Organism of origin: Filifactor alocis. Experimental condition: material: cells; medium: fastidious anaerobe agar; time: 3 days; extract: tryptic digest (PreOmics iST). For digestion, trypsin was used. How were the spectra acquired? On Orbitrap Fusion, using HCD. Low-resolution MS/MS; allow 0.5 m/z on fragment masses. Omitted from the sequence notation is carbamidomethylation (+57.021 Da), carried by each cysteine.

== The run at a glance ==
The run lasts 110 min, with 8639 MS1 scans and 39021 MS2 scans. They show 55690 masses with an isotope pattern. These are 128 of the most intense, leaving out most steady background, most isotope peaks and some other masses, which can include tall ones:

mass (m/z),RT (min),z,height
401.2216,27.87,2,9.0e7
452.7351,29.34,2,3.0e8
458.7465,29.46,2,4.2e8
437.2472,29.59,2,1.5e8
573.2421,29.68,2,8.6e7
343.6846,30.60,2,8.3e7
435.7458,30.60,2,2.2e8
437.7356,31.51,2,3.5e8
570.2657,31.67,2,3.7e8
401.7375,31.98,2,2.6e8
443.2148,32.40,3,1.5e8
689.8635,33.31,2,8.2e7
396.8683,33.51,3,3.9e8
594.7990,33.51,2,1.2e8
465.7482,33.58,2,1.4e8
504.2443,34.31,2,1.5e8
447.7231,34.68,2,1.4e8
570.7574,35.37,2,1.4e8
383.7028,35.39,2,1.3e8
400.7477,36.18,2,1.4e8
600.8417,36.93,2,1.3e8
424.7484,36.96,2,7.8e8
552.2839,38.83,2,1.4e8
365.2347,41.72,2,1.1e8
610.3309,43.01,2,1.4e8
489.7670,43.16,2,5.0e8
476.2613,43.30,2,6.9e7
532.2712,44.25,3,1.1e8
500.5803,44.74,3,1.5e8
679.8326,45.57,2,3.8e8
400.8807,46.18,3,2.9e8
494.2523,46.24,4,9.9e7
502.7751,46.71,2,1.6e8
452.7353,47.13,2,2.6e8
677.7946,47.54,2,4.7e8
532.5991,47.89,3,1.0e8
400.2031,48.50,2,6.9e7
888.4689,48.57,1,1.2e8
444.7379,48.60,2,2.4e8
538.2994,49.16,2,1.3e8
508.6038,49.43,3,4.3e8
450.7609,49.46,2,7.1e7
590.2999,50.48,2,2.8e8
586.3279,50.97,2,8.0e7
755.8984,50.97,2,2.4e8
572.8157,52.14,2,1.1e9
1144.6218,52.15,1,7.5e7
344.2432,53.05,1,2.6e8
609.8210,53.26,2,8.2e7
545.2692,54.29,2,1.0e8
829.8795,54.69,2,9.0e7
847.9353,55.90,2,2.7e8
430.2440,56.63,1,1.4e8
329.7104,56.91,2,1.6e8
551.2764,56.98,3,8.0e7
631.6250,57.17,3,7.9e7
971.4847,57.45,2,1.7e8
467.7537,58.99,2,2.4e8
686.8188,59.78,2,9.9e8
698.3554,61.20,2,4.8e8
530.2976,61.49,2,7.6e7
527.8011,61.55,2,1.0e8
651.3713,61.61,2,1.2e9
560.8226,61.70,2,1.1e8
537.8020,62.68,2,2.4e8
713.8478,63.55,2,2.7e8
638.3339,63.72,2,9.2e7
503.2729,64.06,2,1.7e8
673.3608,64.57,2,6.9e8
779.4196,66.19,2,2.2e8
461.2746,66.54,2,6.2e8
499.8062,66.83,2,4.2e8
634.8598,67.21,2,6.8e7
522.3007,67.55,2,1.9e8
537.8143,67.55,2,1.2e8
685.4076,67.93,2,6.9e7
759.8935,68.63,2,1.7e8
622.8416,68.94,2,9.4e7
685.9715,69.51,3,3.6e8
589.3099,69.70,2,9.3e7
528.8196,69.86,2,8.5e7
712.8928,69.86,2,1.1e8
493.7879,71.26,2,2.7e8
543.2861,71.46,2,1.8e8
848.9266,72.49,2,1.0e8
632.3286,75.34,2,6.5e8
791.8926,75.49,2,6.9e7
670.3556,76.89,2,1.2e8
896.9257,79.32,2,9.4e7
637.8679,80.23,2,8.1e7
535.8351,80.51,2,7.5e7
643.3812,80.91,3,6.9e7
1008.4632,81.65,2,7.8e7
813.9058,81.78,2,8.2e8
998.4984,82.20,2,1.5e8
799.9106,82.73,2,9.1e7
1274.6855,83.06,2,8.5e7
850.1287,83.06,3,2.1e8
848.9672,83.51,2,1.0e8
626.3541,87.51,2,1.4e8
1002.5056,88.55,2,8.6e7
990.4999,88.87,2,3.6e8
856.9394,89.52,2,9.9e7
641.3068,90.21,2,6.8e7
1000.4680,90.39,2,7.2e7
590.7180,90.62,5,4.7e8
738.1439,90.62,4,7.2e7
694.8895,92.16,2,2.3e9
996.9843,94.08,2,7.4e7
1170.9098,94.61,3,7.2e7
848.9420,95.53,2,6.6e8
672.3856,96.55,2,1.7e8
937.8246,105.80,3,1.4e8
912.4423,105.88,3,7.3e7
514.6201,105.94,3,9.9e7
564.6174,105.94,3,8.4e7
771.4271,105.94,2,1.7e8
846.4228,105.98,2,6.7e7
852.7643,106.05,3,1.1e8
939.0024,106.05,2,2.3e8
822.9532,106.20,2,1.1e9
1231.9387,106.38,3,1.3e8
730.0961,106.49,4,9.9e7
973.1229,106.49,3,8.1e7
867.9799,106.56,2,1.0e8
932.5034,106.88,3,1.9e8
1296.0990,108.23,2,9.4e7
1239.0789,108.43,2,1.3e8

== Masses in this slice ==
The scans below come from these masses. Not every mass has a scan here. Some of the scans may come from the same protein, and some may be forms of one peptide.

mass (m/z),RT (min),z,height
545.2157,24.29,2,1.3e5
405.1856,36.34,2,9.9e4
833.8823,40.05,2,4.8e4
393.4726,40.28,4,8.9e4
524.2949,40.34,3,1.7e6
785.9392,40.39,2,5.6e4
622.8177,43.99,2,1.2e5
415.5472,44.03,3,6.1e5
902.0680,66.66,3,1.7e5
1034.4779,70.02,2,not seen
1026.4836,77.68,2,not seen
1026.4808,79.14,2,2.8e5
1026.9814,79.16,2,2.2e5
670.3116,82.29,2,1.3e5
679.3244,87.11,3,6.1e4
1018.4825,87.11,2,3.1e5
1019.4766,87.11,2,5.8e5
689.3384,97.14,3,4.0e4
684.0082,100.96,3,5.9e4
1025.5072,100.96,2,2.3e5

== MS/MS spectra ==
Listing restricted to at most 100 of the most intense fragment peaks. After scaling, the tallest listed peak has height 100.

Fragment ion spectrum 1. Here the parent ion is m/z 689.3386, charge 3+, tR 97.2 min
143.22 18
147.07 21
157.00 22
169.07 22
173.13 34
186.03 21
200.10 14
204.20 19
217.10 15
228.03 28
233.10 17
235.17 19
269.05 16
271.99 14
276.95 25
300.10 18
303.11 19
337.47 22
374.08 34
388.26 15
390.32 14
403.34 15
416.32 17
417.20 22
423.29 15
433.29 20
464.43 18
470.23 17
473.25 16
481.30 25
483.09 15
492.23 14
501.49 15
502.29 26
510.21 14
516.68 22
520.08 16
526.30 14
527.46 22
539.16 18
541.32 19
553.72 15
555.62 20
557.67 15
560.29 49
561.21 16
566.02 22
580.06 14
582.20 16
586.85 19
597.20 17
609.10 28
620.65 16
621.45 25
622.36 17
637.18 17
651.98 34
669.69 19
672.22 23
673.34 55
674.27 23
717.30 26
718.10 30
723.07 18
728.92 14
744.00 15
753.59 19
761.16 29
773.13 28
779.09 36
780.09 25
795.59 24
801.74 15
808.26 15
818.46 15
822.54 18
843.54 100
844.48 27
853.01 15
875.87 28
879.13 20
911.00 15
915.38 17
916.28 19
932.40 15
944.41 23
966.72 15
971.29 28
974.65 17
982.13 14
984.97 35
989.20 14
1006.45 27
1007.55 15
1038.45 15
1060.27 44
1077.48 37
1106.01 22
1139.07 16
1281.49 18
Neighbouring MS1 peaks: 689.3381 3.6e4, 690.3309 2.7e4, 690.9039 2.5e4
Peptide: EEM[+15.9949]EEDPLAYGIISVAVGK
Reliability: confident
Lower-ranked matches: none in contention
Source protein: DAK2 domain fusion protein YloV (HMPREF0389_00868, D6GQ93)
Peak identities:
  843.54 y9
  673.34 y7
  560.29 y6
  1060.27 b9
  1077.48 y11
  779.09 b6
  374.08 y4
  971.29 b8-H2O
  844.48 y9 isotope
  1006.45 y10
  674.27 y7 isotope
  147.07 y1
  186.03 y2-H2O
  303.11 y3
  539.16 y11++
  473.25 y5
  561.21 y6 isotope
  1007.55 y10 isotope
  989.20 b8

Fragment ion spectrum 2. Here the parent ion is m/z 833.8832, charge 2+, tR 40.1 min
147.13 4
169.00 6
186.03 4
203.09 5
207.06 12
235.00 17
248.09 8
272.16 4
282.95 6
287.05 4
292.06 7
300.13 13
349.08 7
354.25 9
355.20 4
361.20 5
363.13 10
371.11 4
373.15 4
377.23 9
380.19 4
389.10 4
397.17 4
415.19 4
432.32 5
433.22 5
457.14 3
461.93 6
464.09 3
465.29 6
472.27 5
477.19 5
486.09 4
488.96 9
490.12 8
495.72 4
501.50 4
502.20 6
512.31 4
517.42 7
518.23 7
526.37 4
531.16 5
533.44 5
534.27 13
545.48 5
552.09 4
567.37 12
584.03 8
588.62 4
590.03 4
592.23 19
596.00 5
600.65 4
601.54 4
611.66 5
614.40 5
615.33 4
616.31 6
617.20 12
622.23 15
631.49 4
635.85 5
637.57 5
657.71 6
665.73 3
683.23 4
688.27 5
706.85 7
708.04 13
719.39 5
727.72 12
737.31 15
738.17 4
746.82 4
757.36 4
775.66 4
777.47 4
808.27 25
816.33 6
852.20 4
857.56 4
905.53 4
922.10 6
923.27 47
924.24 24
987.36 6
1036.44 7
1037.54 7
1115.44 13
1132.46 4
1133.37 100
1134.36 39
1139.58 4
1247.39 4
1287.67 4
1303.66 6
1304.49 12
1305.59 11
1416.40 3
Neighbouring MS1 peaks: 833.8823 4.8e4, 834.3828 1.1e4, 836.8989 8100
Peptide: AYQGNPIN[+0.9840]ADGSTETK
Reliability: confident
Lower-ranked matches: none in contention
Source protein: DAK2 domain fusion protein YloV (HMPREF0389_00868, D6GQ93)
Peak identities:
  1133.37 y11
  923.27 y9
  1134.36 y11 isotope
  808.27 y8
  924.24 y9 isotope
  235.00 b2
  622.23 y6
  737.31 y7
  1115.44 y11-H2O
  534.27 b5
  207.06 a2
  567.37 y11++
  1304.49 y13
  1305.59 y13 isotope
  363.13 b3
  377.23 y3
  248.09 y2
  1036.44 y10
  738.17 y7 isotope
  147.13 y1

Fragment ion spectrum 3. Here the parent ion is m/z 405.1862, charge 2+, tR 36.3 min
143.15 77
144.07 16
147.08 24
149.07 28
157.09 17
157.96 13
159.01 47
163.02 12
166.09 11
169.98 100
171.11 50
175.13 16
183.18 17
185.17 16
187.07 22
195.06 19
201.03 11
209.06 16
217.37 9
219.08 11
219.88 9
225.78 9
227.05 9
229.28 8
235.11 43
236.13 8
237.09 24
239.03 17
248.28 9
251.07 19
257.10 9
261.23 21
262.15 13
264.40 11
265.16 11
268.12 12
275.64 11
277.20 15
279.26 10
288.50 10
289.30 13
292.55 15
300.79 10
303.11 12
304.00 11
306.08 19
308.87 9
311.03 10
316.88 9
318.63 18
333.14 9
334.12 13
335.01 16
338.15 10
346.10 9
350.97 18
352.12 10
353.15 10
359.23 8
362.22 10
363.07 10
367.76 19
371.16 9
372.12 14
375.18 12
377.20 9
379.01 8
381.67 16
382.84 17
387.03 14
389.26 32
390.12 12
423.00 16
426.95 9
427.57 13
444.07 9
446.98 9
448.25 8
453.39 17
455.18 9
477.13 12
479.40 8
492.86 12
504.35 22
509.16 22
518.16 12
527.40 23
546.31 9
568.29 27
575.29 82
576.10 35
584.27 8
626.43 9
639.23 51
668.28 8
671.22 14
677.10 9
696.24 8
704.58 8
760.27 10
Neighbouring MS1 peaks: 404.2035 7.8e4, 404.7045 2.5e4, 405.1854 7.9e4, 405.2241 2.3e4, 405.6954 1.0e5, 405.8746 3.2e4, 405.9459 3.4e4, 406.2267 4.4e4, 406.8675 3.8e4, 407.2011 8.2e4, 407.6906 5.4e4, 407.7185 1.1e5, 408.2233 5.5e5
Peptide: GLADM[+15.9949]MR
Reliability: leaning
Lower-ranked matches: GLADMM[+15.9949]R (doubtful)
Positional isomers that this scan does not fully resolve.
Source protein: DAK2 domain fusion protein YloV (HMPREF0389_00868, D6GQ93), if the peptide is right
Peak identities (first sequence):
  143.15 a2
  639.23 y5
  568.29 y4
  504.35 b5
  306.08 y2
  175.13 y1

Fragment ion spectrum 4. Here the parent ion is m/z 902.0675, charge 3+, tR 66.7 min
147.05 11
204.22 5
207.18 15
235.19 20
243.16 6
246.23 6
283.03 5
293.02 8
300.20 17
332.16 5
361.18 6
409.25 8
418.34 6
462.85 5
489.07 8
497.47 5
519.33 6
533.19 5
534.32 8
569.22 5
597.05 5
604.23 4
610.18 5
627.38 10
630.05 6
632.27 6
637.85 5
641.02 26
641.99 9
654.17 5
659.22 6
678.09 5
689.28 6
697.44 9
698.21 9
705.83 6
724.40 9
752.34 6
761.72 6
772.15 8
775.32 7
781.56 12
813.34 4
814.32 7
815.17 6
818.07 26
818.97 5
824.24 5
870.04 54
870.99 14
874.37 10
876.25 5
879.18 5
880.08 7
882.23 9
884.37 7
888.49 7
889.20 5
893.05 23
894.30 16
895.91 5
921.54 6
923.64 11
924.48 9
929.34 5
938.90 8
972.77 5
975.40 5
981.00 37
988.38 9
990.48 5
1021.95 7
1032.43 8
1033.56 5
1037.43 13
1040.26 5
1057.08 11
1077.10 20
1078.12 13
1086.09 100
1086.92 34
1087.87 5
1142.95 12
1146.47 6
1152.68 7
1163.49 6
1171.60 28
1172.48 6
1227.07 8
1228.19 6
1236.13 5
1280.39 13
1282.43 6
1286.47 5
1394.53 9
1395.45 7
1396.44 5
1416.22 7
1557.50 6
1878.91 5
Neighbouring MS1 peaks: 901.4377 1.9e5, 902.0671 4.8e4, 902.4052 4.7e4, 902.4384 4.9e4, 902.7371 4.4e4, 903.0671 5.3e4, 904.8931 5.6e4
Compared with scan 2, the neutral mass is about 1037.43 Da heavier. Recurring here: scan 2's b2, b5 and y1. Moved by the same mass, divided by the ion's charge: that scan's y11++ to 1086.09 (y19++ here).
Peptide: AYQGNPINADGSTETKQDFEEMMK
Reliability: confident
Lower-ranked matches: none in contention
Source protein: DAK2 domain fusion protein YloV (HMPREF0389_00868, D6GQ93)
Peak identities:
  1086.09 y19++
  981.00 y17++
  1171.60 y21++
  235.19 b2
  1077.10 y19-H2O++
  207.18 a2
  1037.43 y18++
  781.56 y21+++
  1142.95 y20++
  923.64 y16++
  147.05 y1
  724.40 y19+++
  409.25 y3
  534.32 b5
  814.32 y6
  1286.47 y10
  1040.26 y8-NH3

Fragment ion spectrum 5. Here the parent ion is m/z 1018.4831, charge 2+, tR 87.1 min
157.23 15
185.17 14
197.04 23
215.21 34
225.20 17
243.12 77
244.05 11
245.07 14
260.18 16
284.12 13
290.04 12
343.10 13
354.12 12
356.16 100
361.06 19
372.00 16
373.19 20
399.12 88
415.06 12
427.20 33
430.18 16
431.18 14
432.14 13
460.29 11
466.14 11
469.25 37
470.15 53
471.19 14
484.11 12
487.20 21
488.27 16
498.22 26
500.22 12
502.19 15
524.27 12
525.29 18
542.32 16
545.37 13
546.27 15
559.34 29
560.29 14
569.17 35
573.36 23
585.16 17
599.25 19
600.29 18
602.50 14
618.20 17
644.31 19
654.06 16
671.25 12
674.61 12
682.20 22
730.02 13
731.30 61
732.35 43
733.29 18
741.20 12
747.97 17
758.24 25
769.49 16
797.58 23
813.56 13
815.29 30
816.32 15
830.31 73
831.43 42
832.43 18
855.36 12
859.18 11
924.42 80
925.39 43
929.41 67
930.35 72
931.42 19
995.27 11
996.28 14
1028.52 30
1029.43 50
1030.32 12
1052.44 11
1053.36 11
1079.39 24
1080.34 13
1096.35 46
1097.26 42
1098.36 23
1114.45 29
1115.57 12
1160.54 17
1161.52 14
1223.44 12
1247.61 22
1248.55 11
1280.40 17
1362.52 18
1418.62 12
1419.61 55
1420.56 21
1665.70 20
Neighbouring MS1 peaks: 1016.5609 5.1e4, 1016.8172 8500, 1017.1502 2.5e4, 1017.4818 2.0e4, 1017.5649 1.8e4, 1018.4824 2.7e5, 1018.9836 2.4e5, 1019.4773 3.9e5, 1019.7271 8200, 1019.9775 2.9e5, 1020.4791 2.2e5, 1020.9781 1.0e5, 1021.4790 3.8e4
Peptide: EIEDMGDSMVVVGDEGIIK
Reliability: confident
Lower-ranked matches: none in contention
Source protein: DAK2 domain fusion protein YloV (HMPREF0389_00868, D6GQ93)
Peak identities:
  243.12 b2
  830.31 y8
  929.41 y9
  731.30 y7
  831.43 y8 isotope
  469.25 b4-H2O
  215.21 a2
  1028.52 y10
  559.34 y5
  487.20 b4
  373.19 y3
  1362.52 b13
  618.20 b5
  225.20 b2-H2O
  430.18 y4
  372.00 b3
  260.18 y2
  542.32 y5-NH3
  560.29 y5 isotope
  354.12 b3-H2O
  1418.62 y14
  859.18 b8-H2O

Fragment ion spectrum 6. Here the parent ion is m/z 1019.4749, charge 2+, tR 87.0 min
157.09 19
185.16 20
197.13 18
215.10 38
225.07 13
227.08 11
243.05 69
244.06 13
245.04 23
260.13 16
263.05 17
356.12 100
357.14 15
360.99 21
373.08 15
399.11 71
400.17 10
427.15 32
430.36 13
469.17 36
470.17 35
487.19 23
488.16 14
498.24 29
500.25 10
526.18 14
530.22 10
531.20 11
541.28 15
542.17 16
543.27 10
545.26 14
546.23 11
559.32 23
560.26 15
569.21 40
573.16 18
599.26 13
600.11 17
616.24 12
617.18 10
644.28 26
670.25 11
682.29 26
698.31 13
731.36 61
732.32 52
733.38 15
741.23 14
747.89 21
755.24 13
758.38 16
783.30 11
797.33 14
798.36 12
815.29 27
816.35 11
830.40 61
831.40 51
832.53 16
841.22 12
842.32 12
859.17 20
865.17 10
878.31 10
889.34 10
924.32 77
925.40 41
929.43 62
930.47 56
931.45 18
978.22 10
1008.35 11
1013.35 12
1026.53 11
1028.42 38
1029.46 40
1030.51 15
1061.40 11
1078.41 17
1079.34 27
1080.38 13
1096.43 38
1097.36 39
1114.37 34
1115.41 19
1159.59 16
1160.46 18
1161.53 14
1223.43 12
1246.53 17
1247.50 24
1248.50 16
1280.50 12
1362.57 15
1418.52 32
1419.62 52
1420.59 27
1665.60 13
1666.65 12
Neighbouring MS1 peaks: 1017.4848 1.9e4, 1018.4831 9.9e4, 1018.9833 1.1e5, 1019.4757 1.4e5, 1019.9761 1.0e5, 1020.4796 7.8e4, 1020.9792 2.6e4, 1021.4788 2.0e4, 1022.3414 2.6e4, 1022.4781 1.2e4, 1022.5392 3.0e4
Peptide: EIEDMGDSMVVVGDEGIIK picked at isotope +2
Reliability: fairly confident
Lower-ranked matches: none in contention
Source protein: DAK2 domain fusion protein YloV (HMPREF0389_00868, D6GQ93)
Peak identities:
  243.05 b2
  929.43 y9
  830.40 y8
  731.36 y7
  1028.42 y10
  215.10 a2
  469.17 b4-H2O
  1418.52 y14
  1079.34 a10
  487.19 b4
  559.32 y5
  859.17 b8-H2O
  1246.53 y12
  600.11 b5-H2O
  260.13 y2
  1159.59 y11
  1362.57 b13
  373.08 y3
  541.28 y5-H2O
  225.07 b2-H2O
  430.36 y4
  1008.35 b9

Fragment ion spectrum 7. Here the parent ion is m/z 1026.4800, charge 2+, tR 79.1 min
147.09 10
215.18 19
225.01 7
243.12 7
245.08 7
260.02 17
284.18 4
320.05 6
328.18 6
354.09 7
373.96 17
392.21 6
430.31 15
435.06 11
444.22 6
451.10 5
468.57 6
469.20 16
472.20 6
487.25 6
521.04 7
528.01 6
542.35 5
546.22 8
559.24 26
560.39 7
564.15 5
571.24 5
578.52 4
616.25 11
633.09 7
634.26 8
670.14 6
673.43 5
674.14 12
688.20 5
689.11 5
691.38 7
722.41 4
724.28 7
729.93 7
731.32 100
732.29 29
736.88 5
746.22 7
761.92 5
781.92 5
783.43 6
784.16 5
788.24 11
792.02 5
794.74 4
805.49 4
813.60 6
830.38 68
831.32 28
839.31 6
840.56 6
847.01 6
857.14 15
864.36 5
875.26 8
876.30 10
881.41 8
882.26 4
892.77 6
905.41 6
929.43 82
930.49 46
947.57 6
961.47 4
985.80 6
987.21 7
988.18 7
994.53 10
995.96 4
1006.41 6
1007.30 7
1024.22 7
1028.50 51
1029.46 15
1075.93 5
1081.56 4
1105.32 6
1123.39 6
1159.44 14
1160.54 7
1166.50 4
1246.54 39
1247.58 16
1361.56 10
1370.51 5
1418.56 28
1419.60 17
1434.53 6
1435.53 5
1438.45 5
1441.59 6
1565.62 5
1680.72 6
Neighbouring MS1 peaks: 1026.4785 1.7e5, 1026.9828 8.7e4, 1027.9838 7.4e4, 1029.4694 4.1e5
Relative to scan 5, this peptide measures about 15.99 Da heavier. Recurring here: scan 5's y2, y4, y5, y7, y8, y9, y10 and y14. Shifted by that mass: scan 5's b5 to 634.26.
Peptide: EIEDM[+15.9949]GDSMVVVGDEGIIK
Reliability: confident
Lower-ranked matches: none in contention
Source protein: DAK2 domain fusion protein YloV (HMPREF0389_00868, D6GQ93)
Peak identities:
  731.32 y7
  929.43 y9
  830.38 y8
  1028.50 y10
  930.49 y9 isotope
  1246.54 y12
  732.29 y7 isotope
  831.32 y8 isotope
  1418.56 y14
  559.24 y5
  1419.60 y14 isotope
  260.02 y2
  1247.58 y12 isotope
  469.20 b4-H2O
  430.31 y4
  1029.46 y10 isotope
  1159.44 y11
  674.14 y6 or b6-NH3
  616.25 b5-H2O
  788.24 b7-H2O
  1361.56 y13
  147.09 y1
  634.26 b5
  875.26 b8-H2O
  560.39 y5 isotope
  1024.22 b9
  225.01 b2-H2O
  1160.54 y11 isotope
  354.09 b3-H2O
  783.43 y15++
  1123.39 b10
  905.41 y17++
  1105.32 b10-H2O
  1680.72 y16
  1565.62 y15

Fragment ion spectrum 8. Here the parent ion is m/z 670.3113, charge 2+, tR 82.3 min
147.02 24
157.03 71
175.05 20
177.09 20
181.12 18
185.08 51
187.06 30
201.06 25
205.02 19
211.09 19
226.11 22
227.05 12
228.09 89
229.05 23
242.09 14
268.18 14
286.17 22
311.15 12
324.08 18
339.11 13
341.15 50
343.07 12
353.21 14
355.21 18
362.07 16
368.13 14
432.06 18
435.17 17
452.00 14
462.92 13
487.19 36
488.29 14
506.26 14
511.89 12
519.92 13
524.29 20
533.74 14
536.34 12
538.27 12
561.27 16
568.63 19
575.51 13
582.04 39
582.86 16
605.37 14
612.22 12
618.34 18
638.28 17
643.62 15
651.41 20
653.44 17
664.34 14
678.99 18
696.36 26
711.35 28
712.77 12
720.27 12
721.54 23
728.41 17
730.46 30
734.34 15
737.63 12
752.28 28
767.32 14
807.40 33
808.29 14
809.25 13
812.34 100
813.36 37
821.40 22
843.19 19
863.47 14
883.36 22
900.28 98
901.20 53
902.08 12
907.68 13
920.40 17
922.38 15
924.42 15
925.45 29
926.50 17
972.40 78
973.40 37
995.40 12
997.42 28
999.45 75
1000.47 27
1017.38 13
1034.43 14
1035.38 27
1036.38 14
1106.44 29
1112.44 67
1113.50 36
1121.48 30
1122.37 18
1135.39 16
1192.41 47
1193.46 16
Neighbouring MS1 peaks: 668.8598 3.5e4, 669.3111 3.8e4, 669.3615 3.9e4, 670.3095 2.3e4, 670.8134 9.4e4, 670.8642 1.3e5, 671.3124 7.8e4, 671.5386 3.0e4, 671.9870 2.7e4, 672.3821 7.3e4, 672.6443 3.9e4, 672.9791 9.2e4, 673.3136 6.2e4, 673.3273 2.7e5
Peptide: FGYCTEFFLR
Reliability: confident
Lower-ranked matches: none in contention
Source protein: DAK2 domain fusion protein YloV (HMPREF0389_00868, D6GQ93)
Peak identities:
  812.34 y6
  972.40 y7
  157.03 y1-H2O
  1192.41 y9
  813.36 y6 isotope
  973.40 y7 isotope
  487.19 y7++
  187.06 b2-H2O
  711.35 y5
  175.05 y1
  177.09 a2
  205.02 b2
  435.17 y3
  1135.39 y8
  1193.46 y9 isotope
  368.13 b3

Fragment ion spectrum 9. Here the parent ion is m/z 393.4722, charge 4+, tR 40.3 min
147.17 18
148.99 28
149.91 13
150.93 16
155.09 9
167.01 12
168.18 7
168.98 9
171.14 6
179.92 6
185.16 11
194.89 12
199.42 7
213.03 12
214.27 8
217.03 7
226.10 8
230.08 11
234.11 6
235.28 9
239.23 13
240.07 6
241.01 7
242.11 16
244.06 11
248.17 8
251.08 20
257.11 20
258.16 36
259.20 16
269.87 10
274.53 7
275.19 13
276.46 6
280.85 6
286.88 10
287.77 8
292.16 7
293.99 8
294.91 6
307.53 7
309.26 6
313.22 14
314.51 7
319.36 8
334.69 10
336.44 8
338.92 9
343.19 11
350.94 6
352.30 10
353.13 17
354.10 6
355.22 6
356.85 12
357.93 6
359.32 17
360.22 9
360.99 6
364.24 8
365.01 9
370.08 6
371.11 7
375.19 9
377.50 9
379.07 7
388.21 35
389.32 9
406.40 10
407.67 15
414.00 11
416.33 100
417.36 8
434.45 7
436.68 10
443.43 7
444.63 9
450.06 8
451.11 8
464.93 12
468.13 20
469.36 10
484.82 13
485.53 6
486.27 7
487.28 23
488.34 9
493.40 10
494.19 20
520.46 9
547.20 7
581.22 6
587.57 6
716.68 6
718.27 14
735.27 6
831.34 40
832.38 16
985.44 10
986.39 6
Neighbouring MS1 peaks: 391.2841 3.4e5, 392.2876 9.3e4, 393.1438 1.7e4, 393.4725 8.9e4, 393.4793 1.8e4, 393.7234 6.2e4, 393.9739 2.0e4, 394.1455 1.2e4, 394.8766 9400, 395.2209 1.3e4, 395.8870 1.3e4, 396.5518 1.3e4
Peptide: IHIHTNDPGVVLQK
Reliability: confident
Lower-ranked matches: none in contention
Source protein: DAK2 domain fusion protein YloV (HMPREF0389_00868, D6GQ93)
Peak identities:
  416.33 b7++
  831.34 b7
  258.16 y2-NH3
  388.21 y3
  487.28 y4
  257.11 y2-H2O
  251.08 b2
  147.17 y1
  832.38 b7 isotope
  275.19 y2
  464.93 b8++
  985.44 b9
  493.40 b9++
  488.34 y4 isotope
  389.32 y3 isotope
  364.24 b3
  986.39 b9 isotope

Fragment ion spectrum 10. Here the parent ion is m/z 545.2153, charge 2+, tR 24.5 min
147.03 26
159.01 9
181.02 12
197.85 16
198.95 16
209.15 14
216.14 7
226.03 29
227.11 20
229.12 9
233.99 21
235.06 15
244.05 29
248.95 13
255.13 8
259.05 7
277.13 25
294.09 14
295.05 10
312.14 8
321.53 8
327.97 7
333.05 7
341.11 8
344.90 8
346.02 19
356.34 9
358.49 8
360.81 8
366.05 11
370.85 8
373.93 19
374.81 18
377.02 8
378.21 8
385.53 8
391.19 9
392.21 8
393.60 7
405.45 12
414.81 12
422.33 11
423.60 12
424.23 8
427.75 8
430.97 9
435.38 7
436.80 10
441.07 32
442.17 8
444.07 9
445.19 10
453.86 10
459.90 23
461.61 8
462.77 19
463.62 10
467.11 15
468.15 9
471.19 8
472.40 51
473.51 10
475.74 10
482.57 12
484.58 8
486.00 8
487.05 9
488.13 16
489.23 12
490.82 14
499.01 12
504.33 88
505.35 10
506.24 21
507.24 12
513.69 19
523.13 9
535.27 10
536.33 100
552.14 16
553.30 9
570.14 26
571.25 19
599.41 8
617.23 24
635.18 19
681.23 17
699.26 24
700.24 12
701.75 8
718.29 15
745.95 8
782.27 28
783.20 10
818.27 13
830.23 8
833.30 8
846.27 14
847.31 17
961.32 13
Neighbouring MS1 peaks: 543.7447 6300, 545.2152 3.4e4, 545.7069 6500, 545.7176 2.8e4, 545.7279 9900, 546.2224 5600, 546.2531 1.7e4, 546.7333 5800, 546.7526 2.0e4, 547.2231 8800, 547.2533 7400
Peptide: QDFEEM[+15.9949]M[+15.9949]K
Reliability: confident
Lower-ranked matches: none in contention
Source protein: DAK2 domain fusion protein YloV (HMPREF0389_00868, D6GQ93)
Peak identities:
  536.33 prec-H2O++
  472.40 y7-H2O++
  441.07 y3
  226.03 b2-H2O
  244.05 b2
  147.03 y1
  570.14 y4
  699.26 y5
  681.23 y5-H2O
  552.14 y4-H2O
  846.27 y6
  294.09 y2
  961.32 y7
  700.24 y5 isotope
  391.19 b3
  442.17 y3 isotope
  216.14 a2

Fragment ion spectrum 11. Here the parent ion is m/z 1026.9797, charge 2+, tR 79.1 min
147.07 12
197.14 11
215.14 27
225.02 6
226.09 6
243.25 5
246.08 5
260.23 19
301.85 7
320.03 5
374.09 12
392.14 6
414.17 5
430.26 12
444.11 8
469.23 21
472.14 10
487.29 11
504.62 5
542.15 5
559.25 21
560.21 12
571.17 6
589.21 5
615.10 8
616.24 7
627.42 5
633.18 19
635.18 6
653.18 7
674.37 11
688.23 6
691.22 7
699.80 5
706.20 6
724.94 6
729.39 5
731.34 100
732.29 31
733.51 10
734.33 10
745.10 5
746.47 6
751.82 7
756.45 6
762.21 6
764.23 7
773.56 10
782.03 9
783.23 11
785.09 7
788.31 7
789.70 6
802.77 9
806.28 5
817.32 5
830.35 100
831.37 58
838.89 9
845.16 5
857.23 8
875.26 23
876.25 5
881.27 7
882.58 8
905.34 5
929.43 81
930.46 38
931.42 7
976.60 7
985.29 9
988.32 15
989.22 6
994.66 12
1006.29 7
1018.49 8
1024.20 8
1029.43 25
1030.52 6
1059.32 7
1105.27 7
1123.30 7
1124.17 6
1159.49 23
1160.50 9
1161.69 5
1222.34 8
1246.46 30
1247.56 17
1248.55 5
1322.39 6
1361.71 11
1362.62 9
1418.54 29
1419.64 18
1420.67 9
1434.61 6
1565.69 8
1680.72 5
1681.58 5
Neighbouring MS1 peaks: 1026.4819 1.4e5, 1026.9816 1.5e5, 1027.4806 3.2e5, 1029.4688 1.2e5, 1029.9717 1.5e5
Peptide: EIEDM[+15.9949]GDSMVVVGDEGIIK picked at isotope +1
Reliability: confident
Lower-ranked matches: none in contention
Source protein: DAK2 domain fusion protein YloV (HMPREF0389_00868, D6GQ93)
Peak identities:
  830.35 y8
  731.34 y7
  929.43 y9
  831.37 y8 isotope
  930.46 y9 isotope
  732.29 y7 isotope
  1246.46 y12
  1418.54 y14
  215.14 a2
  875.26 b8-H2O
  1159.49 y11
  559.25 y5
  469.23 b4-H2O
  260.23 y2
  1419.64 y14 isotope
  1247.56 y12 isotope
  430.26 y4
  147.07 y1
  487.29 b4
  674.37 y6
  1361.71 y13
  783.23 y15++
  1362.62 y13 isotope
  1160.50 y11 isotope
  1024.20 b9
  1565.69 y15
  1222.34 b11
  1105.27 b10-H2O
  788.31 b7-H2O
  691.22 b6
  1006.29 b9-H2O
  1123.30 b10
  225.02 b2-H2O
  806.28 b7
  905.34 y17++
  1681.58 y16 isotope
  542.15 y5-NH3
  1680.72 y16

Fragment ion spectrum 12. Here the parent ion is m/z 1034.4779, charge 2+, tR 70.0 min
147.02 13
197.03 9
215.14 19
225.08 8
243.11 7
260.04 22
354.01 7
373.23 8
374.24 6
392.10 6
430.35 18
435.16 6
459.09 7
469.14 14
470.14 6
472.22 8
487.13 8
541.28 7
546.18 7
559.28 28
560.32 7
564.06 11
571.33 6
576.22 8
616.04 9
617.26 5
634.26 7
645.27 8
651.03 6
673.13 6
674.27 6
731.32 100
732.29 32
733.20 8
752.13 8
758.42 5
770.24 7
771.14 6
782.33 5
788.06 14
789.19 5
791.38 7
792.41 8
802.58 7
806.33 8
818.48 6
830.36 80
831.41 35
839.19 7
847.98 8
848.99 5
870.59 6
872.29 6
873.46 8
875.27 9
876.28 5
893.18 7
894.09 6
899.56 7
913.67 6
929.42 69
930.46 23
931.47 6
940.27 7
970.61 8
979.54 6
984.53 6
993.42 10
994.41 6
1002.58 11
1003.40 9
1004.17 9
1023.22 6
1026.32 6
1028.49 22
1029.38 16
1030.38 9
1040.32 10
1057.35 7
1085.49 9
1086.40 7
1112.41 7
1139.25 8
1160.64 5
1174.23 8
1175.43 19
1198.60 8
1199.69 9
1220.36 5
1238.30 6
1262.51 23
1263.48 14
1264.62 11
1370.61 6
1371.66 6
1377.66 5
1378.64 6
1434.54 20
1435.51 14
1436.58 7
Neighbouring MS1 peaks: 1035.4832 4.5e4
Relative to scan 7, this peptide measures about 16.00 Da heavier. The peaks in common include scan 7's y1, y2, y4, y5, y7, y8, y9 and y10. Shifted by that mass: scan 7's b9 to 1040.32, b10 to 1139.25, y11 to 1175.43, y12 to 1262.51, y13 to 1377.66.
Peptide: EIEDM[+15.9949]GDSM[+15.9949]VVVGDEGIIK
Reliability: confident
Lower-ranked matches: none in contention
Source protein: DAK2 domain fusion protein YloV (HMPREF0389_00868, D6GQ93)
Peak identities:
  731.32 y7
  830.36 y8
  929.42 y9
  831.41 y8 isotope
  732.29 y7 isotope
  559.28 y5
  1262.51 y12
  930.46 y9 isotope
  260.04 y2
  1028.49 y10
  1434.54 y14
  1175.43 y11
  215.14 a2
  430.35 y4
  1029.38 y10 isotope
  1435.51 y14 isotope
  469.14 b4-H2O
  1263.48 y12 isotope
  788.06 b7-H2O
  147.02 y1
  1040.32 b9
  616.04 b5-H2O
  875.27 b8-H2O
  373.23 y3
  225.08 b2-H2O
  806.33 b7
  487.13 b4
  1139.25 b10
  459.09 a4
  893.18 b8
  791.38 y15++
  354.01 b3-H2O
  560.32 y5 isotope
  634.26 b5
  541.28 y5-H2O
  673.13 b6-H2O
  1238.30 b11
  674.27 y6
  1378.64 y13 isotope
  1377.66 y13
  1220.36 b11-H2O
  876.28 b8-H2O isotope

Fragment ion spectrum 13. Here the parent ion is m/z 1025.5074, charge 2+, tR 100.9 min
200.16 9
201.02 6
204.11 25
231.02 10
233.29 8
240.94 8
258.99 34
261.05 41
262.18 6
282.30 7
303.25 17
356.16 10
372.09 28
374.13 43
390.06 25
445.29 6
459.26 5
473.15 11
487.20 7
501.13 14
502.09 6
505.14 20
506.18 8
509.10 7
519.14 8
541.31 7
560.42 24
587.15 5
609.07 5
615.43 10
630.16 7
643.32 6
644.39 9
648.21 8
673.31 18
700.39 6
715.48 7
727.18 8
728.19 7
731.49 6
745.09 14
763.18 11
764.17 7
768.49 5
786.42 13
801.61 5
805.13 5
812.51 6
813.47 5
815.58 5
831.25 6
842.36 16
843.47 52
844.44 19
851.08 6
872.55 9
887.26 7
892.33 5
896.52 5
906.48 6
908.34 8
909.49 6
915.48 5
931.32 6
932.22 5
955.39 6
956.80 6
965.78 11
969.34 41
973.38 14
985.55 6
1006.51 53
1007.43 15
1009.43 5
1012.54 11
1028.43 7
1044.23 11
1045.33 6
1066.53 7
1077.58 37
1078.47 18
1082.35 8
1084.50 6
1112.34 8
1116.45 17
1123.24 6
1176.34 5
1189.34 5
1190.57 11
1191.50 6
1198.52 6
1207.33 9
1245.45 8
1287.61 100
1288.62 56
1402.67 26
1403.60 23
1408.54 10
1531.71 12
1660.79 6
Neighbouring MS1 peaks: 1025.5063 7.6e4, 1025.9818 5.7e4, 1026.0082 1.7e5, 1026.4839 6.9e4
Relative to scan 1, the neutral mass is about 15.99 Da lighter. The peaks in common include that scan's y3, y4, y5, y6, y7, y9, y10 and y11. Shifted by that mass: that scan's b6 to 763.18, b8 to 973.38, b9 to 1044.23.
Peptide: EEMEEDPLAYGIISVAVGK
Reliability: confident
Lower-ranked matches: none in contention
Source protein: DAK2 domain fusion protein YloV (HMPREF0389_00868, D6GQ93)
Peak identities:
  1287.61 y13
  1288.62 y13 isotope
  1006.51 y10
  843.47 y9
  374.13 y4
  1077.58 y11
  258.99 b2
  372.09 b3-H2O
  1402.67 y14
  390.06 b3
  204.11 y2
  560.42 y6
  1403.60 y14 isotope
  844.44 y9 isotope
  1078.47 y11 isotope
  673.31 y7
  303.25 y3
  842.36 b7-H2O
  1007.43 y10 isotope
  973.38 b8
  745.09 b6-H2O
  501.13 b4-H2O
  786.42 y8
  1531.71 y15
  473.15 y5
  763.18 b6
  1044.23 b9
  1190.57 y12
  231.02 a2
  356.16 y4-H2O
  644.39 y13++
  1207.33 b10
  519.14 b4
  240.94 b2-H2O
  648.21 b5
  764.17 b6 isotope
  630.16 b5-H2O
  1191.50 y12 isotope
  1045.33 b9 isotope
  955.39 b8-H2O
  1660.79 y16
  768.49 y8-H2O
  896.52 y17++
  1189.34 b10-H2O

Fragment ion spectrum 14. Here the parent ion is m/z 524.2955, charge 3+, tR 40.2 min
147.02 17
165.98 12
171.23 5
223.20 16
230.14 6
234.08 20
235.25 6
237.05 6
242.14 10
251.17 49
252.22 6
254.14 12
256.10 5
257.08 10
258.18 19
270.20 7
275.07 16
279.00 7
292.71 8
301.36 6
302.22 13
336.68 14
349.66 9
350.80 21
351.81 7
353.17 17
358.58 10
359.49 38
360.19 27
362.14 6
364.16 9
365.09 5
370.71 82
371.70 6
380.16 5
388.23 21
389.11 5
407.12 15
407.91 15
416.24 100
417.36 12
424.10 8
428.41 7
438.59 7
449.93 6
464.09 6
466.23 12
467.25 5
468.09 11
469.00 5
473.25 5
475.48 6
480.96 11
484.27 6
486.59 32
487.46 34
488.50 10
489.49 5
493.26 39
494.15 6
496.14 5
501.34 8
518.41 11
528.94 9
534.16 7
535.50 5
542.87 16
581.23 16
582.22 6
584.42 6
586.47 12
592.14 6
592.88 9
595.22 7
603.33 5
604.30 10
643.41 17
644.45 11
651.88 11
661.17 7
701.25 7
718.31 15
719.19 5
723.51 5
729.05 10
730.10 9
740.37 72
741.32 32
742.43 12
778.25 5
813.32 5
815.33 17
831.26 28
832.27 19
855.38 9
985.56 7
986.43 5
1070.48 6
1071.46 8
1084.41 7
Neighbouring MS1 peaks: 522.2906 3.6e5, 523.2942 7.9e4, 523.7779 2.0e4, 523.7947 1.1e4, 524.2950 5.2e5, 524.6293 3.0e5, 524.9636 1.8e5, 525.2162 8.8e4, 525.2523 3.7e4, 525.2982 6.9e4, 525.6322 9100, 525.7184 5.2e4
Same neutral mass as scan 9, in a different charge state and at about the same time. The peaks in common include that scan's b7, b7++, b9, b9++, y1, y2, y3 and y4.
Peptide: IHIHTNDPGVVLQK
Reliability: confident
Lower-ranked matches: none in contention
Source protein: DAK2 domain fusion protein YloV (HMPREF0389_00868, D6GQ93)
Peak identities:
  416.24 b7++
  370.71 y7++
  740.37 y7
  251.17 b2 or b4++
  493.26 b9++
  487.46 y4
  741.32 y7 isotope
  486.59 y13+++
  831.26 b7
  388.23 y3
  643.41 y6
  147.02 y1
  542.87 b10++
  223.20 a2
  275.07 y2
  407.12 b7-H2O++
  586.47 y5
  518.41 prec-H2O+++
  358.58 b6++
  604.30 y11++
  257.08 y2-H2O
  488.50 y4 isotope
  855.38 y8
  364.16 b3
  501.34 b4
  985.56 b9
  1084.41 b10
  428.41 y8++
  1070.48 y10
  389.11 y3 isotope
  813.32 b7-H2O
  986.43 b9 isotope
  473.25 a4

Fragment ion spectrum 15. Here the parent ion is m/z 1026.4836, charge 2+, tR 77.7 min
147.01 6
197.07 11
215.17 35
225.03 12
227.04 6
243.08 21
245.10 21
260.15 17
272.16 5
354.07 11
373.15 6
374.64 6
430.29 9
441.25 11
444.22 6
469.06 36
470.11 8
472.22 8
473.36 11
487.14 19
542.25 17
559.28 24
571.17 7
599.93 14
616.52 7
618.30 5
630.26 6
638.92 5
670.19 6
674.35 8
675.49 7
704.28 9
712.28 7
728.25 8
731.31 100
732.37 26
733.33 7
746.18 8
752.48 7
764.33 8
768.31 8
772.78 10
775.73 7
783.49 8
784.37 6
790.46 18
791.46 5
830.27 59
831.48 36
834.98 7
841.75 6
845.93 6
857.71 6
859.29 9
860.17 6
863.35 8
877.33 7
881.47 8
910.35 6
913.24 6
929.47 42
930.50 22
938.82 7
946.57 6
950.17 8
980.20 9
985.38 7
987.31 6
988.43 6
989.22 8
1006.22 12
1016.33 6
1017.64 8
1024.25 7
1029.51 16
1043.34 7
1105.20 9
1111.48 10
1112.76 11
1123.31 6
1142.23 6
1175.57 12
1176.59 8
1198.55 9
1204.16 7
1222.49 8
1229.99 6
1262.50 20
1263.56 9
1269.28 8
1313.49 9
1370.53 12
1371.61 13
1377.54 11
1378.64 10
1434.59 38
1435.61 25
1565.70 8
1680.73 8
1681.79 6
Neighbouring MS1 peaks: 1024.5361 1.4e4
Same precursor as scan 7. A modification may sit on another residue here, which would move the fragments between the two sites. Recurring here: that scan's y4, y5, y7, y8, y9, y15, y15++ and y16.
Peptide: EIEDMGDSM[+15.9949]VVVGDEGIIK
Reliability: confident
Lower-ranked matches: none in contention
Source protein: DAK2 domain fusion protein YloV (HMPREF0389_00868, D6GQ93)
Peak identities:
  731.31 y7
  830.27 y8
  929.47 y9
  1434.59 y14
  469.06 b4-H2O
  215.17 a2
  732.37 y7 isotope
  1435.61 y14 isotope
  559.28 y5
  930.50 y9 isotope
  243.08 b2
  1262.50 y12
  487.14 b4
  260.15 y2
  542.25 y5-NH3
  1006.22 b9-H2O
  1175.57 y11
  225.03 b2-H2O
  354.07 b3-H2O
  1377.54 y13
  1378.64 y13 isotope
  430.29 y4
  859.29 b8-H2O
  1263.56 y12 isotope
  1176.59 y11 isotope
  1222.49 b11
  783.49 y15++
  674.35 y6
  1680.73 y16
  1565.70 y15
  1024.25 b9
  877.33 b8
  1681.79 y16 isotope
  860.17 b8-H2O isotope
  147.01 y1
  373.15 y3
  1123.31 b10
  618.30 b5

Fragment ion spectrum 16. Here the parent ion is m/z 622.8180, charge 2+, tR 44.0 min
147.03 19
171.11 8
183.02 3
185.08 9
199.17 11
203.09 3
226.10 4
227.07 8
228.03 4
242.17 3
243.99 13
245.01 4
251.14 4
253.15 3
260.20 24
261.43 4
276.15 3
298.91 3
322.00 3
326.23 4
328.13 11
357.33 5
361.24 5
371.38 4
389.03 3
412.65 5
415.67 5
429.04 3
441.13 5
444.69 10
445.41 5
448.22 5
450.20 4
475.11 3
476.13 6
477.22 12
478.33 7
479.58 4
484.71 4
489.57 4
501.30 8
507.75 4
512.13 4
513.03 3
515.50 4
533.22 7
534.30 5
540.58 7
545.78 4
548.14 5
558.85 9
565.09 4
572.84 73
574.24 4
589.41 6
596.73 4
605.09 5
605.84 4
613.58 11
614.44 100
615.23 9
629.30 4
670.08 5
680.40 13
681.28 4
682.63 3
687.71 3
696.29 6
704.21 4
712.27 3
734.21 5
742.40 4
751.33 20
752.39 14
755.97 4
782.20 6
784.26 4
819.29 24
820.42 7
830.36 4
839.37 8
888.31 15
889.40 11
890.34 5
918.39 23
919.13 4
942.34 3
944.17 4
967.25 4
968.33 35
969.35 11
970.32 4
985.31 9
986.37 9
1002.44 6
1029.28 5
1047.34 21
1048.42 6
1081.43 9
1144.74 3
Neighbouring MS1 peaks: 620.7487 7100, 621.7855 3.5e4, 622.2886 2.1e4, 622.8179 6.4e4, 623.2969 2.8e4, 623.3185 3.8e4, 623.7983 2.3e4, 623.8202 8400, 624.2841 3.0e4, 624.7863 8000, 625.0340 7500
Peptide: QDIHAFSGEIK
Reliability: confident
Lower-ranked matches: none in contention
Source protein: DAK2 domain fusion protein YloV (HMPREF0389_00868, D6GQ93)
Peak identities:
  968.33 b9-NH3
  260.20 y2
  751.33 y7
  147.03 y1
  888.31 y8
  243.99 b2
  680.40 y6
  477.22 b4-NH3
  613.58 prec-H2O++
  969.35 b9-NH3 isotope
  889.40 y8 isotope
  444.69 y8++
  558.85 y10++
  985.31 b9
  1081.43 b10-NH3
  227.07 b2-NH3
  839.37 b8-NH3
  533.22 y5
  782.20 b7-NH3
  476.13 b4-H2O
  548.14 b5-NH3
  565.09 b5
  226.10 b2-H2O
  681.28 y6 isotope
  389.03 y3
  712.27 b6
  242.17 y2-H2O

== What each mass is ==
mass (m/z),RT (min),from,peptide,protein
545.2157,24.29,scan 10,QDFEEM[+15.9949]M[+15.9949]K,DAK2 domain fusion protein YloV (D6GQ93)
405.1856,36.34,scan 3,GLADM[+15.9949]MR (uncertain),"DAK2 domain fusion protein YloV (D6GQ93), if the peptide is right"
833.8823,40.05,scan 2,AYQGNPIN[+0.9840]ADGSTETK,DAK2 domain fusion protein YloV (D6GQ93)
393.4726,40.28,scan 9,IHIHTNDPGVVLQK,DAK2 domain fusion protein YloV (D6GQ93)
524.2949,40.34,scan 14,IHIHTNDPGVVLQK,DAK2 domain fusion protein YloV (D6GQ93)
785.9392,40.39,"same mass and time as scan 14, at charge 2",IHIHTNDPGVVLQK,DAK2 domain fusion protein YloV (D6GQ93)
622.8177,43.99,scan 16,QDIHAFSGEIK,DAK2 domain fusion protein YloV (D6GQ93)
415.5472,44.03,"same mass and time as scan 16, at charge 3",QDIHAFSGEIK,DAK2 domain fusion protein YloV (D6GQ93)
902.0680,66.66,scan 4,AYQGNPINADGSTETKQDFEEMMK,DAK2 domain fusion protein YloV (D6GQ93)
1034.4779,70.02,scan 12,EIEDM[+15.9949]GDSM[+15.9949]VVVGDEGIIK,DAK2 domain fusion protein YloV (D6GQ93)
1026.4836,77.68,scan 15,EIEDMGDSM[+15.9949]VVVGDEGIIK,DAK2 domain fusion protein YloV (D6GQ93)
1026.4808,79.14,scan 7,EIEDM[+15.9949]GDSMVVVGDEGIIK,DAK2 domain fusion protein YloV (D6GQ93)
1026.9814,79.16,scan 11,EIEDM[+15.9949]GDSMVVVGDEGIIK picked at isotope +1,DAK2 domain fusion protein YloV (D6GQ93)
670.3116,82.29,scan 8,FGYCTEFFLR,DAK2 domain fusion protein YloV (D6GQ93)
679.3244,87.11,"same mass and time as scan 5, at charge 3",EIEDMGDSMVVVGDEGIIK,DAK2 domain fusion protein YloV (D6GQ93)
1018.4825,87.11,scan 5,EIEDMGDSMVVVGDEGIIK,DAK2 domain fusion protein YloV (D6GQ93)
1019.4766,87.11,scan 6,EIEDMGDSMVVVGDEGIIK picked at isotope +2,DAK2 domain fusion protein YloV (D6GQ93)
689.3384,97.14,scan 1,EEM[+15.9949]EEDPLAYGIISVAVGK,DAK2 domain fusion protein YloV (D6GQ93)
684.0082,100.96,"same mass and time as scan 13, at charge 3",EEMEEDPLAYGIISVAVGK,DAK2 domain fusion protein YloV (D6GQ93)
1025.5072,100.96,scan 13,EEMEEDPLAYGIISVAVGK,DAK2 domain fusion protein YloV (D6GQ93)

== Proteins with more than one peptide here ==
- Scans 1, 2, 4, 5, 6, 7, 8, 9, 10, 11, 12, 13, 14, 15 and 16: 8 peptides of DAK2 domain fusion protein YloV (HMPREF0389_00868, D6GQ93). These scans cover residues 199-243, 255-287 and 315-333 of its 538 residues. Scan 3 may belong here too.